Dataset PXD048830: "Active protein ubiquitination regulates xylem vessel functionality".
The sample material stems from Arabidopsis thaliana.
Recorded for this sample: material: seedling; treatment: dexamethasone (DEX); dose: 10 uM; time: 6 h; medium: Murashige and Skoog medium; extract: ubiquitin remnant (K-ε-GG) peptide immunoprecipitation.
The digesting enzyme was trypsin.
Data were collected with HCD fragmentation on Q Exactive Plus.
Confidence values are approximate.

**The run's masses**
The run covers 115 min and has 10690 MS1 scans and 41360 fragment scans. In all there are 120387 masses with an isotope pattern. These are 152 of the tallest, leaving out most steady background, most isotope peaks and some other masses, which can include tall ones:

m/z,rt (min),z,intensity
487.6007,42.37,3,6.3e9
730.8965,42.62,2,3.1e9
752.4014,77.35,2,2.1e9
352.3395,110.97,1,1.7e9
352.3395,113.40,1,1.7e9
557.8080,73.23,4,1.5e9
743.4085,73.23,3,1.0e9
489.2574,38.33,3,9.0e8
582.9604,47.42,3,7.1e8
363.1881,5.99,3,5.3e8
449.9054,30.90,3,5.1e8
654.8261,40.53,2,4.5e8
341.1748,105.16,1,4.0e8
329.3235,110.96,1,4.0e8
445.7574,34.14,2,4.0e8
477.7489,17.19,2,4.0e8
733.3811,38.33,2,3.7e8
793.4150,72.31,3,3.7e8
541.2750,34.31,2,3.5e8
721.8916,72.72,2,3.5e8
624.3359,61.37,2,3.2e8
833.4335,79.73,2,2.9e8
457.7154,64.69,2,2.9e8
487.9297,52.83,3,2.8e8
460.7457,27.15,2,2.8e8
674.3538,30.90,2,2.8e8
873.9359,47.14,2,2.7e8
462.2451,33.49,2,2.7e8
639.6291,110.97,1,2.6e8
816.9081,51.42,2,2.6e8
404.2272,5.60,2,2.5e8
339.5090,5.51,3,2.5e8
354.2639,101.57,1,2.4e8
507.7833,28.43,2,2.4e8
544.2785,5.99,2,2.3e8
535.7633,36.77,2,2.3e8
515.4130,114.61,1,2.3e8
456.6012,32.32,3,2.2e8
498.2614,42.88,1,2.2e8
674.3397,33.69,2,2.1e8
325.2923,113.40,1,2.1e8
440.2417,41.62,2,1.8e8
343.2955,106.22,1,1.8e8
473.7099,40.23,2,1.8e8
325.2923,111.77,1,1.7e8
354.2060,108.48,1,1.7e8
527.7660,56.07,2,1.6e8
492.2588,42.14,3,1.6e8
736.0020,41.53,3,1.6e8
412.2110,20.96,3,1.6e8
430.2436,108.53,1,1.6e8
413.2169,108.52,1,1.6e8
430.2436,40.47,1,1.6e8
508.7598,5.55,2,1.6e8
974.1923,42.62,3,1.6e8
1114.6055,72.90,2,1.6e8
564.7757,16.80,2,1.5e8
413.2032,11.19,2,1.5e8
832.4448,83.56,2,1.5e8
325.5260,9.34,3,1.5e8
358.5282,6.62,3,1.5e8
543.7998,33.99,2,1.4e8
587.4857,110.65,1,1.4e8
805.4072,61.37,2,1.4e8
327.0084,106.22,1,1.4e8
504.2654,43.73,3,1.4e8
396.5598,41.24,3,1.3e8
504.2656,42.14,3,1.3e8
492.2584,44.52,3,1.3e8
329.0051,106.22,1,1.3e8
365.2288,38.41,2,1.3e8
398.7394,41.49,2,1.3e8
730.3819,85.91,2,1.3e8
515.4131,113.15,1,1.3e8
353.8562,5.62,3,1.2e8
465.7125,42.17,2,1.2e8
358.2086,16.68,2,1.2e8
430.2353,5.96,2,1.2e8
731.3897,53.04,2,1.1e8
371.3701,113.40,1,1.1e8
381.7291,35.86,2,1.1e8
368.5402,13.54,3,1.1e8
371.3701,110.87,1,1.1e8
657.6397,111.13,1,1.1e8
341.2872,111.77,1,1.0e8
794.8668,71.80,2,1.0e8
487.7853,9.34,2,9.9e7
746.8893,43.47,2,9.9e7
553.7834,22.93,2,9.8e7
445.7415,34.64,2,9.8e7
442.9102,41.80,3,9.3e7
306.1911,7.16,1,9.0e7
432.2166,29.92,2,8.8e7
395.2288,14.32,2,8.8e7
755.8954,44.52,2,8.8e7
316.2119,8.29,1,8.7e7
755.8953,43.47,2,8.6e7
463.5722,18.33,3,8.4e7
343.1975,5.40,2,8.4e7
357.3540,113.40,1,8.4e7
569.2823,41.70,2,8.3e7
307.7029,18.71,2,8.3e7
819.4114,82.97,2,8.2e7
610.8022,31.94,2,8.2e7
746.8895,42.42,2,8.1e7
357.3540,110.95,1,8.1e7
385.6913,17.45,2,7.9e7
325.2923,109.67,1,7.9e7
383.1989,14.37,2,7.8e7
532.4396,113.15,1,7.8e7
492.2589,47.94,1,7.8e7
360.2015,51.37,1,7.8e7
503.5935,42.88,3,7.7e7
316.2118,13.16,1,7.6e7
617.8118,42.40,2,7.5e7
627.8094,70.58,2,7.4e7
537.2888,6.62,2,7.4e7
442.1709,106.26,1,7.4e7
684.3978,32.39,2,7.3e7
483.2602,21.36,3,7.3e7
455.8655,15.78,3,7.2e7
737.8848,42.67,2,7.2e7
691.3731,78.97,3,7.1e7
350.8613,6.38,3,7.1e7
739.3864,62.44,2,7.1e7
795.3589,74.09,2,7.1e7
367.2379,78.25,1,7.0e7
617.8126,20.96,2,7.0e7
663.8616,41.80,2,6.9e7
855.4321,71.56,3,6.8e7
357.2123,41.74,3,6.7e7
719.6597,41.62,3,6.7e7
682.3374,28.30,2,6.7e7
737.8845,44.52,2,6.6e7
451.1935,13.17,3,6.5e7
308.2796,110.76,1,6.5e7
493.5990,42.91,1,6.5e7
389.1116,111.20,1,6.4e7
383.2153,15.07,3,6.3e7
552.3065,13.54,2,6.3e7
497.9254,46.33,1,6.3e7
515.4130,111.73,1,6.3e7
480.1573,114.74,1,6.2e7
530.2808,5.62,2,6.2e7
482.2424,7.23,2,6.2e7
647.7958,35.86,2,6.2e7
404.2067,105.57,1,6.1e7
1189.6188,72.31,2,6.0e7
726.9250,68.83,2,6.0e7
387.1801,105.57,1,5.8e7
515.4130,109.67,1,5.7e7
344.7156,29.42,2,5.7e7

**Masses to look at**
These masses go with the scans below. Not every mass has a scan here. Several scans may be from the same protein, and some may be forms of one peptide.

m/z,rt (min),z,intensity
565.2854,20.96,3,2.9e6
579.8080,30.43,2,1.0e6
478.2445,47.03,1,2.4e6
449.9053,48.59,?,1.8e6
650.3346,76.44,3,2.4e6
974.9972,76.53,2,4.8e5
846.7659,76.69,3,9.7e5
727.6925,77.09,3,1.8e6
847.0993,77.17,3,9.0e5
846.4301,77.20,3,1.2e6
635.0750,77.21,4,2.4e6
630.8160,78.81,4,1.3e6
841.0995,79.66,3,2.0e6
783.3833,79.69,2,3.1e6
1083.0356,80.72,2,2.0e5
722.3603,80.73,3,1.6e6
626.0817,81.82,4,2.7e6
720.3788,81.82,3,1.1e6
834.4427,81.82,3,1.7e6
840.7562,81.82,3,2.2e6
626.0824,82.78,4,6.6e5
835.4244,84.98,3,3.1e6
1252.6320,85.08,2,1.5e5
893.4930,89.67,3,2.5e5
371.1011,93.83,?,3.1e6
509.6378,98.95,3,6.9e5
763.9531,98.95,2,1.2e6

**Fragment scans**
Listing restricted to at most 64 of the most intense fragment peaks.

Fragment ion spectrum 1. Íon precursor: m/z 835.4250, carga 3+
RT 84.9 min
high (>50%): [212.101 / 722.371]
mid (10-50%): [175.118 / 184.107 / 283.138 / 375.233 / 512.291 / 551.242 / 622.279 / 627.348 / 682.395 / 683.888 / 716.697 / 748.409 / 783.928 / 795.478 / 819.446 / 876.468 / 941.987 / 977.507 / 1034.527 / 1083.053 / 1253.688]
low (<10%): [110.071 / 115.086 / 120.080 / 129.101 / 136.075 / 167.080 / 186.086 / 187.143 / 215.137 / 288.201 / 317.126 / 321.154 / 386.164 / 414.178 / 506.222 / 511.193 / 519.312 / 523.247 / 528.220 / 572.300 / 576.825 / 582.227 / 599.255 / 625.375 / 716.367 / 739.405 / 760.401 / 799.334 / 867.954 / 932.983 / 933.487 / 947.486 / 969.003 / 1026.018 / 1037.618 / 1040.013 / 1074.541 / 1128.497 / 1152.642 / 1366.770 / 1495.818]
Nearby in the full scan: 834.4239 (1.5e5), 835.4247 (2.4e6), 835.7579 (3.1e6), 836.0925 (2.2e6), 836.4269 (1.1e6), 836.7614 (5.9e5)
Best candidate: (pyro)-QDLPNAMNAAEITDK(gg)LGLHSLR [99%]
Peak assignments: 110.071 (imm H) | 175.118 (y1) | 184.107 (internal-PN-CO) | 186.086 (internal-NA) | 187.143 (internal-IT-CO) | 212.101 (internal-PN) | 215.137 (internal-IT) | 283.138 (internal-PNA) | 288.201 (y2) | 317.126 (internal-NAM) | 375.233 (y3) | 386.164 (internal-NAAE) | 414.178 (internal-PNAM) | 512.291 (y4) | 519.312 (y8^2+) | 523.247 (a5) | 528.220 (internal-PNAMN) | 551.242 (b5) | 572.300 (internal-ITDK(gg)) | 576.825 (y9^2+) | 599.255 (internal-PNAMNA) | 622.279 (b6) | 625.375 (y5) | 627.348 (y10^2+) | 682.395 (y6) | 683.888 (y11^2+) | 722.371 (y19^3+) | 739.405 (y12-H2O^2+) | 748.409 (y12^2+) | 783.928 (y13^2+) | 795.478 (y7) | 819.446 (y14^2+) | 867.954 (y15-NH3^2+) | 876.468 (y15^2+) | 932.983 (y16-H2O^2+) | 933.487 (y16-H2O^2+ iso1) | 941.987 (y16^2+) | 977.507 (y17^2+) | 1026.018 (y18-NH3^2+) | 1034.527 (y18^2+) | 1037.618 (y8) | 1074.541 (y19-NH3^2+) | 1083.053 (y19^2+) | 1152.642 (y9) | 1253.688 (y10) | 1366.770 (y11) | 1495.818 (y12)

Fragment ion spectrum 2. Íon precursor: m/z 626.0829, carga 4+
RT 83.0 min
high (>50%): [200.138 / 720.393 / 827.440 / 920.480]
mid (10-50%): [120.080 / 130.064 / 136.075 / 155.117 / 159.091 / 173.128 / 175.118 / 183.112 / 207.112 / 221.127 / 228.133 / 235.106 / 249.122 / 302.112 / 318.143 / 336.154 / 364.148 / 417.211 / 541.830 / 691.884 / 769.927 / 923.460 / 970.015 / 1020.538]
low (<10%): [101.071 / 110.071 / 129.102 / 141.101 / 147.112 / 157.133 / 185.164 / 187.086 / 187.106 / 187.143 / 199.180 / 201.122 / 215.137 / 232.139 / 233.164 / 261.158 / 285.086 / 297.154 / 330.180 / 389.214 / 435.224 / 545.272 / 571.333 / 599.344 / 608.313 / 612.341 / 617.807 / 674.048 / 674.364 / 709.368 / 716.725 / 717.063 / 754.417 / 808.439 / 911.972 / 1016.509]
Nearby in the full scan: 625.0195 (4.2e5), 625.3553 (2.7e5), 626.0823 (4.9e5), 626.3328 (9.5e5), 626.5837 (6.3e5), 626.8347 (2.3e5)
Best candidate: NISFTVWDVGGQDK(gg)IRPLWR [99%]
Peak assignments: 101.071 (imm Q) | 120.080 (imm F) | 159.091 (imm W) | 173.128 (internal-IS-CO) | 175.118 (y1) | 183.112 (internal-IS-H2O) | 200.138 (a2) | 201.122 (internal-IS) | 207.112 (internal-SF-CO) | 221.127 (internal-FT-CO) | 228.133 (b2) | 235.106 (internal-SF) | 249.122 (internal-FT) | 297.154 (b3-H2O) | 302.112 (internal-WD) | 318.143 (internal-SFT-H2O) | 336.154 (internal-SFT) | 435.224 (internal-SFTV) | 541.830 (y7^2+) | 545.272 (b5-H2O) | 571.333 (y4) | 599.344 (y8^2+) | 691.884 (y10^2+) | 720.393 (y11^2+) | 769.927 (y12^2+) | 827.440 (y13^2+) | 911.972 (y14-NH3^2+) | 920.480 (y14^2+) | 970.015 (y15^2+) | 1020.538 (y16^2+)

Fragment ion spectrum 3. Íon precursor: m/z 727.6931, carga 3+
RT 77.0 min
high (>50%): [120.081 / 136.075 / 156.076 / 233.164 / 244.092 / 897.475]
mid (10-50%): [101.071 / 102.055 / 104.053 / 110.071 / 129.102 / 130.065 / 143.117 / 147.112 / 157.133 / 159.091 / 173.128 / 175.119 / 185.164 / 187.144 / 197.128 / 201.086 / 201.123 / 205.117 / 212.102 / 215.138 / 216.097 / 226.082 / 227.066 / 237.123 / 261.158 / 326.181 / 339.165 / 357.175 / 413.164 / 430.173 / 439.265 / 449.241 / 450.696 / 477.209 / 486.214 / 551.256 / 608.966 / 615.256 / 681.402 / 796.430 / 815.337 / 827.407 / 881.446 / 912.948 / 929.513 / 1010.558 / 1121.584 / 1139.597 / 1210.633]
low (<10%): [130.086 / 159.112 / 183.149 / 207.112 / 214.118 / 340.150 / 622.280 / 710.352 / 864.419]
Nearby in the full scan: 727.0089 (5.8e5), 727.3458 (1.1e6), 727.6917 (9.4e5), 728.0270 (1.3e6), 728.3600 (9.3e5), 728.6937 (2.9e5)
Best candidate: QDLPNAM(ox)NAAEITDK(gg)LGLH [99%]
Peak assignments: 101.071 (a1) | 102.055 (imm E) | 104.053 (imm M) | 110.071 (imm H) | 156.076 (y1) | 187.144 (internal-IT-CO) | 197.128 (internal-IT-H2O) | 201.086 (internal-AE) | 212.102 (internal-PN) | 215.138 (internal-IT) | 216.097 (a2) | 226.082 (b2-H2O) | 227.066 (b2-NH3) | 244.092 (b2) | 326.181 (y3) | 339.165 (b3-H2O) | 340.150 (b3-NH3) | 357.175 (b3) | 430.173 (internal-PNAM(ox)) | 439.265 (y4) | 449.241 (y7^2+) | 608.966 (y16^3+) | 615.256 (internal-PNAM(ox)NA) | 622.280 (b6-NH3) | 681.402 (y5) | 796.430 (y6) | 864.419 (y15^2+) | 897.475 (y7) | 912.948 (y16^2+) | 1010.558 (y8) | 1121.584 (y9-H2O) | 1139.597 (y9) | 1210.633 (y10)

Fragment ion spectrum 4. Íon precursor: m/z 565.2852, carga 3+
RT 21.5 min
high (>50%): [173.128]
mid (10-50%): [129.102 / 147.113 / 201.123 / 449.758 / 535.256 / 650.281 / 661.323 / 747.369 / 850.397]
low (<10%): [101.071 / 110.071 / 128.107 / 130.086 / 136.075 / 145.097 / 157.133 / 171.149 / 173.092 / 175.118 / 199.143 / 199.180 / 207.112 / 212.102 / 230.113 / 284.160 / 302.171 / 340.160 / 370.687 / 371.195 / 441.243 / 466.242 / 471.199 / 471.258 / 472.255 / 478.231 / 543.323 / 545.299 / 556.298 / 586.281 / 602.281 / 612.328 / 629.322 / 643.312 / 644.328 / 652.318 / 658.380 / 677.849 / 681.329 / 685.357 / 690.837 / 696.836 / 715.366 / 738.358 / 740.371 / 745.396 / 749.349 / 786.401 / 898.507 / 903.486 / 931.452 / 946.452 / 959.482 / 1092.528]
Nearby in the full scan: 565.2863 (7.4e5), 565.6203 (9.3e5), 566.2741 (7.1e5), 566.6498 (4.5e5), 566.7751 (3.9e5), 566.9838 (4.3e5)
Best candidate: NPQMPNNPNQK(gg)AVK [90%]
Peak assignments: 101.071 (imm Q) | 129.102 (y1-H2O) | 130.086 (y1-NH3) | 147.113 (y1) | 212.102 (b2) | 340.160 (b3) | 441.243 (y7-NH3^2+) | 449.758 (y7^2+) | 471.199 (b4) | 612.328 (y10^2+) | 677.849 (y11^2+) | 898.507 (y7)

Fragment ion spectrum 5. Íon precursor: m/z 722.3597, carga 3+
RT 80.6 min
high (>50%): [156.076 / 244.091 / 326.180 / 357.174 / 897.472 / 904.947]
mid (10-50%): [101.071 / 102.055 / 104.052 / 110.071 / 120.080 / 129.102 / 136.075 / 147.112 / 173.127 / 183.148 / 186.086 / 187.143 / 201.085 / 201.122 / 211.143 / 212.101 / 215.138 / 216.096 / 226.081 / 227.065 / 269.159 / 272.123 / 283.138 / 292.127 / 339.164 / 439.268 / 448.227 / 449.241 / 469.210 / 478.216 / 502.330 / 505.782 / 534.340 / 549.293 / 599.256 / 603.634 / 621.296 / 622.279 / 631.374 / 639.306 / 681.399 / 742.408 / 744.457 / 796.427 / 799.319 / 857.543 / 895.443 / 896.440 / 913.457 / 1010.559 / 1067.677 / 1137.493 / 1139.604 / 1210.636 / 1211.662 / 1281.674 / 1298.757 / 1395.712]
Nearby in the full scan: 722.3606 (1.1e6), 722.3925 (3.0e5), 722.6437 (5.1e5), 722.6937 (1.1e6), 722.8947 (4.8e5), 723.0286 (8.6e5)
Against scan 3, the neutral mass is about 16.00 Da lighter. The peaks in common include scan 3's y4, y5, y6, y7, y7^2+, y8, y9 and y10. Shifted by that mass, divided by the ion's charge: that scan's y16^2+ to 904.947, y16^3+ to 603.634.
Best candidate: QDLPNAMNAAEITDK(gg)LGLH [99%]
Peak assignments: 101.071 (a1) | 102.055 (imm E) | 104.052 (imm M) | 110.071 (imm H) | 156.076 (y1) | 183.148 (internal-LP-CO) | 186.086 (internal-NA) | 187.143 (internal-IT-CO) | 201.085 (internal-AE) | 211.143 (internal-LP) | 212.101 (internal-PN) | 215.138 (internal-IT) | 216.096 (a2) | 226.081 (b2-H2O) | 227.065 (b2-NH3) | 244.091 (b2) | 269.159 (y2) | 272.123 (internal-AAE) | 283.138 (internal-PNA) | 326.180 (y3) | 339.164 (b3-H2O) | 357.174 (b3) | 439.268 (y4) | 449.241 (y7^2+) | 505.782 (y8^2+) | 599.256 (internal-PNAMNA) | 603.634 (y16^3+) | 621.296 (b6-H2O) | 622.279 (b6-NH3) | 639.306 (b6) | 681.399 (y5) | 796.427 (y6) | 896.440 (y16-NH3^2+) | 897.472 (y7) | 904.947 (y16^2+) | 1010.559 (y8) | 1137.493 (b11-H2O) | 1139.604 (y9) | 1210.636 (y10) | 1281.674 (y11) | 1395.712 (y12)

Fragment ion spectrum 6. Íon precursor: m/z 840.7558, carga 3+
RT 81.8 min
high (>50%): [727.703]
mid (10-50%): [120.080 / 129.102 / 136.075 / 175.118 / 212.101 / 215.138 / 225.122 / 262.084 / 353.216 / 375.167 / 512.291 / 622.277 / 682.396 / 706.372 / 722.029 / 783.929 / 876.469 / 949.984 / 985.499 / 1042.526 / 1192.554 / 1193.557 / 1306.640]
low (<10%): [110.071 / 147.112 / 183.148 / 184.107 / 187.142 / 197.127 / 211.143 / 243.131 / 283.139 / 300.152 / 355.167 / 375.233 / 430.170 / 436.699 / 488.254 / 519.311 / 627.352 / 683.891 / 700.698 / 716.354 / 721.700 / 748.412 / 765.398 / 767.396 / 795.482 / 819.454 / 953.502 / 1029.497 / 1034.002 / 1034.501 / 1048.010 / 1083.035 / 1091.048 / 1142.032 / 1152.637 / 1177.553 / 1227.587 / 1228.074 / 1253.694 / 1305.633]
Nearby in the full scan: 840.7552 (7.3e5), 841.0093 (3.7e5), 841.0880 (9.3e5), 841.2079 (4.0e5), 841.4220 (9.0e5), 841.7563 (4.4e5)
Relative to scan 1, the neutral mass is about 15.99 Da heavier. Shared peaks include scan 1's y9, y10, y10^2+, y11^2+, y12^2+, y13^2+, y14^2+ and y15^2+. Moved by the same mass, divided by the ion's charge: scan 1's y16^2+ to 949.984, y17^2+ to 985.499, y18^2+ to 1042.526, y19^2+ to 1091.048, y19^3+ to 727.703.
Best candidate: (pyro)-QDLPNAM(ox)NAAEITDK(gg)LGLHSLR [99%]
Peak assignments: 110.071 (imm H) | 175.118 (y1) | 283.139 (internal-PNA) | 375.233 (y3) | 430.170 (internal-PNAM(ox)) | 512.291 (y4) | 519.311 (y8^2+) | 622.277 (b6) | 627.352 (y10^2+) | 682.396 (y6) | 683.891 (y11^2+) | 727.703 (y19^3+) | 748.412 (y12^2+) | 765.398 (y20^3+) | 783.929 (y13^2+) | 795.482 (y7) | 819.454 (y14^2+) | 876.469 (y15^2+) | 949.984 (y16^2+) | 953.502 (y17-CH4SO^2+) | 985.499 (y17^2+) | 1034.002 (y18-NH3^2+) | 1034.501 (y18-NH3^2+ iso1) | 1042.526 (y18^2+) | 1091.048 (y19^2+) | 1152.637 (y9) | 1253.694 (y10)

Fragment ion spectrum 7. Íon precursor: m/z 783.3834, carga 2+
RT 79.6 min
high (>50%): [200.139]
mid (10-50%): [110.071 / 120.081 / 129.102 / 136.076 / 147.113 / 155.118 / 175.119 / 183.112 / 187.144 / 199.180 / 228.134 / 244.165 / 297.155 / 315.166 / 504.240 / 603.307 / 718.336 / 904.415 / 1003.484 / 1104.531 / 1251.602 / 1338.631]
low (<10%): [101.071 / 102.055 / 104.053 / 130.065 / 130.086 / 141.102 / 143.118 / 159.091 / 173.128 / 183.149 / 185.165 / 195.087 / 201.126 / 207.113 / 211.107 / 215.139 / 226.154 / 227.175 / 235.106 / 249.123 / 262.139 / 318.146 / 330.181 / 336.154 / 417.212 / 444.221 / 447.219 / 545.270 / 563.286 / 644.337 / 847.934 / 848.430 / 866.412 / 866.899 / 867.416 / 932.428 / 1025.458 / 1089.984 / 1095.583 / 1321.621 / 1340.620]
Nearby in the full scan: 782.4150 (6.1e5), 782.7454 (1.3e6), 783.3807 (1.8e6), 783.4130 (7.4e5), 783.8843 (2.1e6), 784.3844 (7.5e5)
Best candidate: NISFTVWDVGGQDK [99%]
Peak assignments: 101.071 (imm Q) | 120.081 (imm F) | 129.102 (y1-H2O) | 130.086 (y1-NH3) | 147.113 (y1) | 159.091 (imm W) | 200.139 (a2) | 207.113 (internal-SF-CO) | 211.107 (b2-NH3) | 228.134 (b2) | 235.106 (internal-SF) | 249.123 (internal-FT) | 262.139 (y2) | 297.155 (b3-H2O) | 315.166 (b3) | 318.146 (internal-SFT-H2O) | 336.154 (internal-SFT) | 444.221 (b4-H2O) | 447.219 (y4) | 504.240 (y5) | 545.270 (b5-H2O) | 563.286 (b5) | 603.307 (y6) | 644.337 (b6-H2O) | 718.336 (y7) | 848.430 (b7) | 904.415 (y8) | 1003.484 (y9) | 1104.531 (y10) | 1251.602 (y11) | 1338.631 (y12)

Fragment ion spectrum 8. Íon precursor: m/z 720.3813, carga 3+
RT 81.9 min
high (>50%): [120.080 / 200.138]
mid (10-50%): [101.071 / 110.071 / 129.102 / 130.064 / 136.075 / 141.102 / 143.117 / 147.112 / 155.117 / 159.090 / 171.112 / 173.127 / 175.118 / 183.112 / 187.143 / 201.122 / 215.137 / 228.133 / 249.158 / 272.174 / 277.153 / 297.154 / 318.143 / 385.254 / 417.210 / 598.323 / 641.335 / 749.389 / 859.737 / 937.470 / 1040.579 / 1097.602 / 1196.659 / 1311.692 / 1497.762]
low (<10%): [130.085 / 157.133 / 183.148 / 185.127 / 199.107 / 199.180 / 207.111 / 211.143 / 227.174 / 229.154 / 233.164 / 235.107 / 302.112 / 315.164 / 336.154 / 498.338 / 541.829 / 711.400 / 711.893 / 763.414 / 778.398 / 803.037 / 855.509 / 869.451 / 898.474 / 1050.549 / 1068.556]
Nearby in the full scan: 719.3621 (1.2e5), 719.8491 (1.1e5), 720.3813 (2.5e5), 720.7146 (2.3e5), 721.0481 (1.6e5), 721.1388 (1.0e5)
Against scan 2, this peptide measures about 342.18 Da lighter. Shared peaks include scan 2's b2. Shifted by that mass, divided by the ion's charge: scan 2's y4 to 229.154 (y2 here), y14^2+ to 749.389 (y12^2+ here).
Best candidate: NISFTVWDVGGQDK(gg)IRPL [99%]
Peak assignments: 101.071 (imm Q) | 120.080 (imm F) | 159.090 (imm W) | 200.138 (a2) | 211.143 (y2-H2O) | 228.133 (b2) | 229.154 (y2) | 297.154 (b3-H2O) | 315.164 (b3) | 318.143 (internal-SFT-H2O) | 336.154 (internal-SFT) | 385.254 (y3) | 498.338 (y4) | 749.389 (y12^2+) | 855.509 (y6) | 1040.579 (y8) | 1097.602 (y9) | 1196.659 (y10) | 1311.692 (y11) | 1497.762 (y12)

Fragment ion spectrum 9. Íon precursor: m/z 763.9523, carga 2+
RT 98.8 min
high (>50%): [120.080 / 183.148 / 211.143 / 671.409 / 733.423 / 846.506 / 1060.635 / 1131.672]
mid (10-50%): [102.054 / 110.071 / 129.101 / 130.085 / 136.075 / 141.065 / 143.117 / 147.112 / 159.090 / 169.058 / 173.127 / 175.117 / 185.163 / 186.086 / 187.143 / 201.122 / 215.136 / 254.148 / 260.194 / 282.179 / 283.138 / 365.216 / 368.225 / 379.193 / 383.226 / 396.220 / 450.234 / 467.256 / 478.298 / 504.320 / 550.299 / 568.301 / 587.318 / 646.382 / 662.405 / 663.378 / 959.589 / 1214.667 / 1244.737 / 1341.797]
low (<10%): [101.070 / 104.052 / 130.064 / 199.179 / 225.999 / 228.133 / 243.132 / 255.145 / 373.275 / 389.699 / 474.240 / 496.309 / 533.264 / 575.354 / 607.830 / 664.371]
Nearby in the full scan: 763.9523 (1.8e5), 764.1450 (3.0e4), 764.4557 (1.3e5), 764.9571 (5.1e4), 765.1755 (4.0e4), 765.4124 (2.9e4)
Best candidate: ANPLATILSAAMLLK [99%]
Peak assignments: 104.052 (imm M) | 129.101 (y1-H2O) | 130.085 (y1-NH3) | 147.112 (y1) | 169.058 (b2-NH3) | 173.127 (internal-LS-CO) | 183.148 (internal-PL-CO) | 186.086 (b2) | 187.143 (internal-TI-CO) | 201.122 (internal-LS) | 211.143 (internal-PL) | 215.136 (internal-TI) | 255.145 (a3) | 260.194 (y2) | 282.179 (internal-PLA) | 283.138 (b3) | 368.225 (a4) | 373.275 (y3) | 379.193 (b4-NH3) | 383.226 (internal-PLAT) | 396.220 (b4) | 450.234 (b5-NH3) | 467.256 (b5) | 496.309 (internal-PLATI) | 504.320 (y4) | 550.299 (b6-H2O) | 568.301 (b6) | 575.354 (y5) | 662.405 (y13-H2O^2+) | 663.378 (b7-H2O) | 671.409 (y13^2+) | 733.423 (y7) | 846.506 (y8) | 959.589 (y9) | 1060.635 (y10) | 1131.672 (y11) | 1341.797 (y13)

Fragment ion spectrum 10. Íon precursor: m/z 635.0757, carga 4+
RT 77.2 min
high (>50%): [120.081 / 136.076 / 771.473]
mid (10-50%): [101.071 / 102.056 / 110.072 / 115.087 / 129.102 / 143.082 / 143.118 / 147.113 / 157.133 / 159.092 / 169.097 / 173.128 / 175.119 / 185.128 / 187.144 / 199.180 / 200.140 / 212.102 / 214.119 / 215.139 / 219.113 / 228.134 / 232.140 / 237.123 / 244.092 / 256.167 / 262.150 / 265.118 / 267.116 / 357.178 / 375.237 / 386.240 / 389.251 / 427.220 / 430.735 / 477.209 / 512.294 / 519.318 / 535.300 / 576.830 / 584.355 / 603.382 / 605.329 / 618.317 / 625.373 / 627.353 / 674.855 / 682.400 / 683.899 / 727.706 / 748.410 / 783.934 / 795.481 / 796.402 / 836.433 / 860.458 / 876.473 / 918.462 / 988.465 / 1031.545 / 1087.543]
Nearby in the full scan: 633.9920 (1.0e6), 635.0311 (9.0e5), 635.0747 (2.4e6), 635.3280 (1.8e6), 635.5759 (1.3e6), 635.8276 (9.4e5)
Relative to scan 6, the neutral mass is about 17.03 Da heavier. Recurring here: scan 6's y7, y8^2+, y10^2+, y11^2+, y12^2+, y13^2+, y15^2+ and y19^3+.
Best candidate: QDLPNAM(ox)NAAEITDK(gg)LGLHSLR [98%]
Peak assignments: 101.071 (a1) | 102.056 (imm E) | 110.072 (imm H) | 175.119 (y1) | 228.134 (y6^3+) | 244.092 (b2) | 357.178 (b3) | 375.237 (y3) | 512.294 (y4) | 519.318 (y8^2+) | 576.830 (y9^2+) | 625.373 (y5) | 627.353 (y10^2+) | 682.400 (y6) | 683.899 (y11^2+) | 727.706 (y19^3+) | 748.410 (y12^2+) | 783.934 (y13^2+) | 795.481 (y7) | 876.473 (y15^2+)

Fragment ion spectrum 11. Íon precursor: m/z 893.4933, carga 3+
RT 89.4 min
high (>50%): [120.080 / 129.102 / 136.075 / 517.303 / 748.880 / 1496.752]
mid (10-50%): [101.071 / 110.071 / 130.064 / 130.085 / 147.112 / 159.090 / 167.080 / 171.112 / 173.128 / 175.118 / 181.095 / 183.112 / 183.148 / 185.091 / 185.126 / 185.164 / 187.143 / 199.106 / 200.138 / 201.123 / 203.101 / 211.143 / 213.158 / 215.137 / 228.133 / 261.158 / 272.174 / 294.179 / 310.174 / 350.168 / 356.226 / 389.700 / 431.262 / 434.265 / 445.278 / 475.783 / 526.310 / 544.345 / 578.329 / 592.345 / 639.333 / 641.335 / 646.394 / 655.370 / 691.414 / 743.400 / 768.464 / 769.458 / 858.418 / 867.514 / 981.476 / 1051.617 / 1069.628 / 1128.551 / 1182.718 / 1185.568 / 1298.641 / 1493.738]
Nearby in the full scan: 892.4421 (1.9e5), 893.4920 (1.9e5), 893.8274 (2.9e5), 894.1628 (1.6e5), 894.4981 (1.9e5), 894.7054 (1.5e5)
Best candidate: LK(gg)LGEIVTTIPTIGFNVETVEYK [99%]
Peak assignments: 120.080 (imm F) | 129.102 (y1-H2O) | 130.085 (y1-NH3) | 136.075 (imm Y) | 147.112 (y1) | 171.112 (internal-LG) | 173.128 (internal-VT-CO) | 181.095 (internal-PT-H2O) | 183.112 (internal-VT-H2O) | 183.148 (internal-IP-CO) | 185.091 (internal-TT-H2O) | 185.164 (internal-IV-CO) | 187.143 (internal-TI-CO) | 199.106 (internal-PT) | 201.123 (internal-VT) | 203.101 (internal-TT) | 211.143 (internal-IP) | 213.158 (internal-IV) | 215.137 (internal-TI) | 310.174 (y2) | 356.226 (b2) | 434.265 (b7^2+) | 475.783 (b8-H2O^2+) | 526.310 (b9-H2O^2+) | 639.333 (y5) | 655.370 (b5) | 748.880 (y13^2+) | 768.464 (b6) | 867.514 (b7) | 981.476 (y8) | 1051.617 (b9-H2O) | 1069.628 (b9) | 1128.551 (y9) | 1182.718 (b10) | 1185.568 (y10) | 1298.641 (y11) | 1496.752 (y13)

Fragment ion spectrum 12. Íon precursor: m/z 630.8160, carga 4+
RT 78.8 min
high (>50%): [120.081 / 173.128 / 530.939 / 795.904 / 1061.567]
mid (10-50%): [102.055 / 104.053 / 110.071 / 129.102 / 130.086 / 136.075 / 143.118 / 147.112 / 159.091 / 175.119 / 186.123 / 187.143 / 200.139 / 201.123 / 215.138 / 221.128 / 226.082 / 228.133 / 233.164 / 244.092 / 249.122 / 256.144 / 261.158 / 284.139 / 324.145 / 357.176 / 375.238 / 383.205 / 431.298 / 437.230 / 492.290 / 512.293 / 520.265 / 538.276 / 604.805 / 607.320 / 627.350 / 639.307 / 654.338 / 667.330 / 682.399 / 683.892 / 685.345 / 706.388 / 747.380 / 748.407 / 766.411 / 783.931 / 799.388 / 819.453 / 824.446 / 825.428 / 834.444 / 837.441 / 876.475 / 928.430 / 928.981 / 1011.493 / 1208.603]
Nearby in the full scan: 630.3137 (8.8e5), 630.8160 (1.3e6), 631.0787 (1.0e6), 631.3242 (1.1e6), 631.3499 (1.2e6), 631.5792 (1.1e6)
The same neutral mass as scan 6, at another charge, but 3 min earlier. Shared peaks include that scan's y4, y6, y10^2+, y11^2+, y12^2+, y13^2+, y14^2+ and y15^2+.
Best candidate: (pyro)-QDLPNAM(ox)NAAEITDK(gg)LGLHSLR [90%]
Peak assignments: 102.055 (imm E) | 104.053 (imm M) | 110.071 (imm H) | 175.119 (y1) | 375.238 (y3) | 512.293 (y4) | 627.350 (y10^2+) | 682.399 (y6) | 683.892 (y11^2+) | 748.407 (y12^2+) | 783.931 (y13^2+) | 819.453 (y14^2+) | 876.475 (y15^2+)
Looks chimeric with: HWITFNEPWVFSHAGYDVGKK, charge 4, m/z 630.31; its peaks: 147.112 (y1) | 324.145 (b2) | 431.298 (y4) | 437.230 (b3) | 538.276 (b4) | 685.345 (b5) | 766.411 (y7) | 799.388 (b6) | 837.441 (y8) | 928.430 (b7) | 1208.603 (y11)

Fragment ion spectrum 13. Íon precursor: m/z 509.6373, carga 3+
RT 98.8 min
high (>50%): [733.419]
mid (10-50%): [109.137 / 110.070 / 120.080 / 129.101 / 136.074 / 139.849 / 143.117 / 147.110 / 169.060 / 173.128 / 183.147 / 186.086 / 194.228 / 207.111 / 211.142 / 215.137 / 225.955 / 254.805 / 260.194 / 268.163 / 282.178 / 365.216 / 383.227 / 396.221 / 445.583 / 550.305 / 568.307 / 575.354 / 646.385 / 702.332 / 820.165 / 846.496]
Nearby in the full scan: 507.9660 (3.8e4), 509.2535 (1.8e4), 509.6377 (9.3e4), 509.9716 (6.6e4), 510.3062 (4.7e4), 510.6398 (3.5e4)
The same neutral mass as scan 9, in a different charge state and at about the same time. Recurring here: scan 9's b2, b4, b6, y1, y2, y5, y7 and y8.
Best candidate: ANPLATILSAAMLLK [99%]
Peak assignments: 129.101 (y1-H2O) | 147.110 (y1) | 169.060 (b2-NH3) | 183.147 (internal-PL-CO) | 186.086 (b2) | 211.142 (internal-PL) | 215.137 (internal-TI) | 260.194 (y2) | 282.178 (internal-PLA) | 383.227 (internal-PLAT) | 396.221 (b4) | 568.307 (b6) | 575.354 (y5) | 646.385 (y6) | 733.419 (y7) | 846.496 (y8)

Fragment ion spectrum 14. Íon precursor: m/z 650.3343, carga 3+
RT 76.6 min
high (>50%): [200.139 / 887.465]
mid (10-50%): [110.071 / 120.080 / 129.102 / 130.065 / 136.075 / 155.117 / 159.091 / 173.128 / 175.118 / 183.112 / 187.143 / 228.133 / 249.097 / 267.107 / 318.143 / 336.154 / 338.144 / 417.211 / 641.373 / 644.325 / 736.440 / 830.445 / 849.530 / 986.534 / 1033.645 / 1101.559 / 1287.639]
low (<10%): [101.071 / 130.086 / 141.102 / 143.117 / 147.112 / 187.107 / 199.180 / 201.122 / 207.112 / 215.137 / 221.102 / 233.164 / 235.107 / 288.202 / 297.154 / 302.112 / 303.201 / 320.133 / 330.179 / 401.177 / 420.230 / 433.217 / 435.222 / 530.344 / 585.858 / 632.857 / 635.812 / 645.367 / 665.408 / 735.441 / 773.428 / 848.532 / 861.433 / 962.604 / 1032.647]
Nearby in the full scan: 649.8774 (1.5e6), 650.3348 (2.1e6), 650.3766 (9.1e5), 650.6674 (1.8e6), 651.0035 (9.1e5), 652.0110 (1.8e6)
Relative to scan 8, this peptide measures about 210.14 Da lighter. The peaks in common include scan 8's b2. Shifted by that mass: scan 8's y3 to 175.118 (y1 here), y4 to 288.202 (y2 here), y6 to 645.367 (y4 here), y8 to 830.445 (y6 here), y9 to 887.465 (y7 here).
Best candidate: NISFTVWDVGGQDK(gg)IR [99%]
Peak assignments: 101.071 (imm Q) | 120.080 (imm F) | 159.091 (imm W) | 173.128 (internal-IS-CO) | 175.118 (y1) | 183.112 (internal-IS-H2O) | 200.139 (a2) | 201.122 (internal-IS) | 207.112 (internal-SF-CO) | 228.133 (b2) | 235.107 (internal-SF) | 288.202 (y2) | 297.154 (b3-H2O) | 302.112 (internal-WD) | 318.143 (internal-SFT-H2O) | 336.154 (internal-SFT) | 401.177 (internal-VWD) | 435.222 (internal-SFTV) | 530.344 (y3) | 635.812 (y10-NH3^2+) | 644.325 (y10^2+) | 645.367 (y4) | 773.428 (y5) | 830.445 (y6) | 861.433 (y14^2+) | 887.465 (y7) | 986.534 (y8) | 1101.559 (y9) | 1287.639 (y10)

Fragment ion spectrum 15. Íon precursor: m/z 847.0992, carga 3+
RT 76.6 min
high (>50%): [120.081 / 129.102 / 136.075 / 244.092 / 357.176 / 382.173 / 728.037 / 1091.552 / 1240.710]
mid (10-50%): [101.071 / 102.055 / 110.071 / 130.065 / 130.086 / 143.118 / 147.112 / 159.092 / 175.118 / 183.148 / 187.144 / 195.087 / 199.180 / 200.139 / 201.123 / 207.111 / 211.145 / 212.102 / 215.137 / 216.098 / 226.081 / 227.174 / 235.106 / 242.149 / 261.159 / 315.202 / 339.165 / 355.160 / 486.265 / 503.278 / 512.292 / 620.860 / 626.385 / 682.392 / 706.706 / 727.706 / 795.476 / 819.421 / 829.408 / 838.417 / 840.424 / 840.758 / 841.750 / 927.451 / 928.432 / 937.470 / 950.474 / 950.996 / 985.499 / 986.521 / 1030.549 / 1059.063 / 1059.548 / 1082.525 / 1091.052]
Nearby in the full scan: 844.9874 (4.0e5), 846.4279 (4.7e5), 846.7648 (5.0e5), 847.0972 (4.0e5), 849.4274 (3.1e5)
Best candidate: QDLPNAM(ox)NAAEITDK(gg)LGLHSLR selected as M+2 [85%]
Peak assignments: 101.071 (a1) | 102.055 (imm E) | 110.071 (imm H) | 175.118 (y1) | 216.098 (a2) | 226.081 (b2-H2O) | 244.092 (b2) | 339.165 (b3-H2O) | 357.176 (b3) | 512.292 (y4) | 682.392 (y6) | 727.706 (y19^3+) | 728.037 (y19^3+ iso1) | 795.476 (y7) | 840.424 (precursor-H2O^3+) | 840.758 (precursor-NH3^3+) | 928.432 (b16^2+) | 985.499 (y17^2+) | 1082.525 (y19-NH3^2+) | 1091.052 (y19^2+) | 1091.552 (y19^2+ iso1)

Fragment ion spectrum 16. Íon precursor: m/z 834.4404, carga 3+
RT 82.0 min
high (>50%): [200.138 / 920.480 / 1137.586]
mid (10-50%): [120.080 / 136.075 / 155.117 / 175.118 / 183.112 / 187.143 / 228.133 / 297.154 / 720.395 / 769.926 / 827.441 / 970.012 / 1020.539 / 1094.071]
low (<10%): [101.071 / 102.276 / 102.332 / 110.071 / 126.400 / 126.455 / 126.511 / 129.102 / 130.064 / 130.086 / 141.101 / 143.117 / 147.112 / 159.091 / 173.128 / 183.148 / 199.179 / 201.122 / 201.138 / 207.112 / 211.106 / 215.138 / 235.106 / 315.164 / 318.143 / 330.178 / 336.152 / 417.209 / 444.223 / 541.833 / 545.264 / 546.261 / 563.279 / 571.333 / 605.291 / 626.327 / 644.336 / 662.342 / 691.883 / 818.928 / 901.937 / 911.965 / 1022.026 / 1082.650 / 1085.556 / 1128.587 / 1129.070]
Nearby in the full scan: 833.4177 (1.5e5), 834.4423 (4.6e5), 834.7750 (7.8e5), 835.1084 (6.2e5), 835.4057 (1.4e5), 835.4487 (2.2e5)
Same neutral mass as scan 2, in a different charge state. Shared peaks include scan 2's y7^2+, y10^2+, y11^2+, y12^2+, y13^2+, y14^2+, y15^2+ and y16^2+.
Best candidate: NISFTVWDVGGQDK(gg)IRPLWR [99%]
Peak assignments: 101.071 (imm Q) | 120.080 (imm F) | 159.091 (imm W) | 173.128 (internal-IS-CO) | 175.118 (y1) | 183.112 (internal-IS-H2O) | 200.138 (a2) | 201.122 (internal-IS) | 207.112 (internal-SF-CO) | 211.106 (b2-NH3) | 228.133 (b2) | 235.106 (internal-SF) | 297.154 (b3-H2O) | 315.164 (b3) | 318.143 (internal-SFT-H2O) | 336.152 (internal-SFT) | 444.223 (b4-H2O) | 541.833 (y7^2+) | 545.264 (b5-H2O) | 563.279 (b5) | 571.333 (y4) | 644.336 (b6-H2O) | 662.342 (b6) | 691.883 (y10^2+) | 720.395 (y11^2+) | 769.926 (y12^2+) | 818.928 (y13-NH3^2+) | 827.441 (y13^2+) | 911.965 (y14-NH3^2+) | 920.480 (y14^2+) | 970.012 (y15^2+) | 1020.539 (y16^2+) | 1082.650 (y7) | 1085.556 (y17-NH3^2+) | 1094.071 (y17^2+) | 1128.587 (y18-H2O^2+) | 1129.070 (y18-NH3^2+) | 1137.586 (y18^2+)

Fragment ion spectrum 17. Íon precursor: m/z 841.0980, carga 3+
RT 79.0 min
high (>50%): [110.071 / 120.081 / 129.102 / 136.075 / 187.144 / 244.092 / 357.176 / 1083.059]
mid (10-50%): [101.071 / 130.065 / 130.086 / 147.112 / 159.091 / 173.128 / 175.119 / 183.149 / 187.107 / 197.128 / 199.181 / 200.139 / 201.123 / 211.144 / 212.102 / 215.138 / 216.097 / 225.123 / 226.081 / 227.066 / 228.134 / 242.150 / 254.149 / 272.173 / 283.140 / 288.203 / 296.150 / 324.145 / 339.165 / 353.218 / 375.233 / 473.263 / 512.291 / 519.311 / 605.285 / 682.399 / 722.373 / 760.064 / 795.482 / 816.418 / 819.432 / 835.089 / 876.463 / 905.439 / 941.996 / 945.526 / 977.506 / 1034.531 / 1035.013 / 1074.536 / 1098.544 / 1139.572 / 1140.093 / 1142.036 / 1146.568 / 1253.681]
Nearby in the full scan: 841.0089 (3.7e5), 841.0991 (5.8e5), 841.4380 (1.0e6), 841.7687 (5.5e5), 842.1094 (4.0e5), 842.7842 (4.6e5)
Against scan 10, the neutral mass is about 16.00 Da lighter. Recurring here: scan 10's b3, y1, y3, y4, y6, y7, y8^2+ and y15^2+. Shifted by that mass, divided by the ion's charge: that scan's y19^3+ to 722.373.
Best candidate: QDLPNAMNAAEITDK(gg)LGLHSLR [99%]
Peak assignments: 101.071 (a1) | 110.071 (imm H) | 173.128 (internal-SL-CO) | 175.119 (y1) | 183.149 (internal-LP-CO) | 187.144 (internal-IT-CO) | 197.128 (internal-IT-H2O) | 201.123 (internal-SL) | 211.144 (internal-LP) | 212.102 (internal-PN) | 215.138 (internal-IT) | 216.097 (a2) | 226.081 (b2-H2O) | 227.066 (b2-NH3) | 244.092 (b2) | 283.140 (internal-PNA) | 288.203 (y2) | 339.165 (b3-H2O) | 357.176 (b3) | 375.233 (y3) | 512.291 (y4) | 519.311 (y8^2+) | 682.399 (y6) | 722.373 (y19^3+) | 760.064 (y20^3+) | 795.482 (y7) | 835.089 (precursor-H2O^3+) | 876.463 (y15^2+) | 941.996 (y16^2+) | 977.506 (y17^2+) | 1034.531 (y18^2+) | 1074.536 (y19-NH3^2+) | 1083.059 (y19^2+) | 1253.681 (y10)

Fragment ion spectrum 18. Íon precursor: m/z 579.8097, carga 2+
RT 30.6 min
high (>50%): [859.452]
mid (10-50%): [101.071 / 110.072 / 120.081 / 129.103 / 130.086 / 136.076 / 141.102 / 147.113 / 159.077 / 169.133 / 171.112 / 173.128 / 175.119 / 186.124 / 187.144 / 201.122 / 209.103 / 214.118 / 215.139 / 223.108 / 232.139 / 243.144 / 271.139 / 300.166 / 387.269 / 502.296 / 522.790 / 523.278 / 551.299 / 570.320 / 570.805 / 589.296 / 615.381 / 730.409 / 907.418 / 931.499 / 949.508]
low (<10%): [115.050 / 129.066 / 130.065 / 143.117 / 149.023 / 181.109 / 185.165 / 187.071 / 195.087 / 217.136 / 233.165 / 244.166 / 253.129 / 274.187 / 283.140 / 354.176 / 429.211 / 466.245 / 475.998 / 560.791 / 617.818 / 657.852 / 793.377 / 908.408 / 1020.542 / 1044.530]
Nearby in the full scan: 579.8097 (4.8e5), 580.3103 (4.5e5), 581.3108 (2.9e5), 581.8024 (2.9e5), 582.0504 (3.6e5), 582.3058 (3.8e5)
Best candidate: GK(gg)EDLDIVR [99%]
Peak assignments: 175.119 (y1) | 274.187 (y2) | 283.140 (b2-NH3) | 300.166 (b2) | 387.269 (y3) | 429.211 (b3) | 502.296 (y4) | 551.299 (y8^2+) | 570.805 (precursor-H2O^2+) | 615.381 (y5) | 730.409 (y6) | 859.452 (y7)

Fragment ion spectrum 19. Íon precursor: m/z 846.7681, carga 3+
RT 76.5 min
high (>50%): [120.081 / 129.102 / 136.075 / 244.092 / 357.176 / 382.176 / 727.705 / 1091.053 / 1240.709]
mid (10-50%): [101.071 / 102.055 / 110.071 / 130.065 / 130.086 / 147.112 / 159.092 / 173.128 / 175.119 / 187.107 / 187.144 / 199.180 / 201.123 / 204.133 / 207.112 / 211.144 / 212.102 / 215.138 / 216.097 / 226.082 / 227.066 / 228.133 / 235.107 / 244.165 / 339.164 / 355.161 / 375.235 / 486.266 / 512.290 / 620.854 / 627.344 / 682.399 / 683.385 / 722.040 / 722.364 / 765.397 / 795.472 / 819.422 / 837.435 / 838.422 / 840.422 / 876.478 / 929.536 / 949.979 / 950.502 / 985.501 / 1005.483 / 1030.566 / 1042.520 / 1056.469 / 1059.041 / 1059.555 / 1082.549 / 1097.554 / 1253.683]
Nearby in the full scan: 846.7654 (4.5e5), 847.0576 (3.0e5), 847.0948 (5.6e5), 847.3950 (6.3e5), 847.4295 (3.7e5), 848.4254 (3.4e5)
Best candidate: QDLPNAM(ox)NAAEITDK(gg)LGLHSLR selected as M+1 [99%]
Peak assignments: 101.071 (a1) | 102.055 (imm E) | 110.071 (imm H) | 175.119 (y1) | 216.097 (a2) | 226.082 (b2-H2O) | 227.066 (b2-NH3) | 244.092 (b2) | 339.164 (b3-H2O) | 357.176 (b3) | 375.235 (y3) | 512.290 (y4) | 627.344 (y10^2+) | 682.399 (y6) | 727.705 (y19^3+) | 765.397 (y20^3+) | 795.472 (y7) | 840.422 (precursor-H2O^3+) | 876.478 (y15^2+) | 949.979 (y16^2+) | 985.501 (y17^2+) | 1042.520 (y18^2+) | 1082.549 (y19-NH3^2+) | 1091.053 (y19^2+) | 1253.683 (y10)

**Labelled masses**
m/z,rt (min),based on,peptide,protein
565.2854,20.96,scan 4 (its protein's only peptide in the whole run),NPQMPNNPNQK(gg)AVK,HIPP33 (rests on one peptide)
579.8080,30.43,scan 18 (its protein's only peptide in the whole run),GK(gg)EDLDIVR,Selenoprotein O (A0A178U9F5) (rests on one peptide)
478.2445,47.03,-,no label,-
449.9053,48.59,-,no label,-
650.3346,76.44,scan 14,NISFTVWDVGGQDK(gg)IR,ARF1 (or a close relative)
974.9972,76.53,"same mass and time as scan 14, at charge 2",NISFTVWDVGGQDK(gg)IR,ARF1 (or a close relative)
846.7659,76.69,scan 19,QDLPNAM(ox)NAAEITDK(gg)LGLHSLR selected as M+1,ARF1 (or a close relative)
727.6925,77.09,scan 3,QDLPNAM(ox)NAAEITDK(gg)LGLH,ARF1 (or a close relative)
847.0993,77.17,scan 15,QDLPNAM(ox)NAAEITDK(gg)LGLHSLR selected as M+2,ARF1 (or a close relative)
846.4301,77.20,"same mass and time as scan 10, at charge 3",QDLPNAM(ox)NAAEITDK(gg)LGLHSLR,ARF1 (or a close relative)
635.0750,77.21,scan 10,QDLPNAM(ox)NAAEITDK(gg)LGLHSLR,ARF1 (or a close relative)
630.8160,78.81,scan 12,(pyro)-QDLPNAM(ox)NAAEITDK(gg)LGLHSLR,ARF1 (or a close relative)
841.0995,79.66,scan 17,QDLPNAMNAAEITDK(gg)LGLHSLR,ARF1 (or a close relative)
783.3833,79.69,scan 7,NISFTVWDVGGQDK,ARF1 (or a close relative)
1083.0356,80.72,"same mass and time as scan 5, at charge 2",QDLPNAMNAAEITDK(gg)LGLH,ARF1 (or a close relative)
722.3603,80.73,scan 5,QDLPNAMNAAEITDK(gg)LGLH,ARF1 (or a close relative)
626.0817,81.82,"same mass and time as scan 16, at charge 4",NISFTVWDVGGQDK(gg)IRPLWR,ARF1 (or a close relative)
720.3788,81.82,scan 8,NISFTVWDVGGQDK(gg)IRPL,ARF1 (or a close relative)
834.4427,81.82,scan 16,NISFTVWDVGGQDK(gg)IRPLWR,ARF1 (or a close relative)
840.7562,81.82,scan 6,(pyro)-QDLPNAM(ox)NAAEITDK(gg)LGLHSLR,ARF1 (or a close relative)
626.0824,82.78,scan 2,NISFTVWDVGGQDK(gg)IRPLWR,ARF1 (or a close relative)
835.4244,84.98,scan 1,(pyro)-QDLPNAMNAAEITDK(gg)LGLHSLR,ARF1 (or a close relative)
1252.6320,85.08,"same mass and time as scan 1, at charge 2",(pyro)-QDLPNAMNAAEITDK(gg)LGLHSLR,ARF1 (or a close relative)
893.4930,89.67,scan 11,LK(gg)LGEIVTTIPTIGFNVETVEYK,ARF1 (or a close relative)
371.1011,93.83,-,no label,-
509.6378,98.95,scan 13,ANPLATILSAAMLLK,IMDH1 (or a close relative)
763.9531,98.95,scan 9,ANPLATILSAAMLLK,IMDH1 (or a close relative)

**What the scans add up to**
- Scans 1, 2, 3, 5, 6, 7, 8, 10, 11, 12, 14, 15, 16, 17 and 19: 7 peptides of ADP-ribosylation factor 1 (ARF1, P36397). These scans cover residues 37-79 and 128-149 of its 181 residues. Each could also come from a close relative.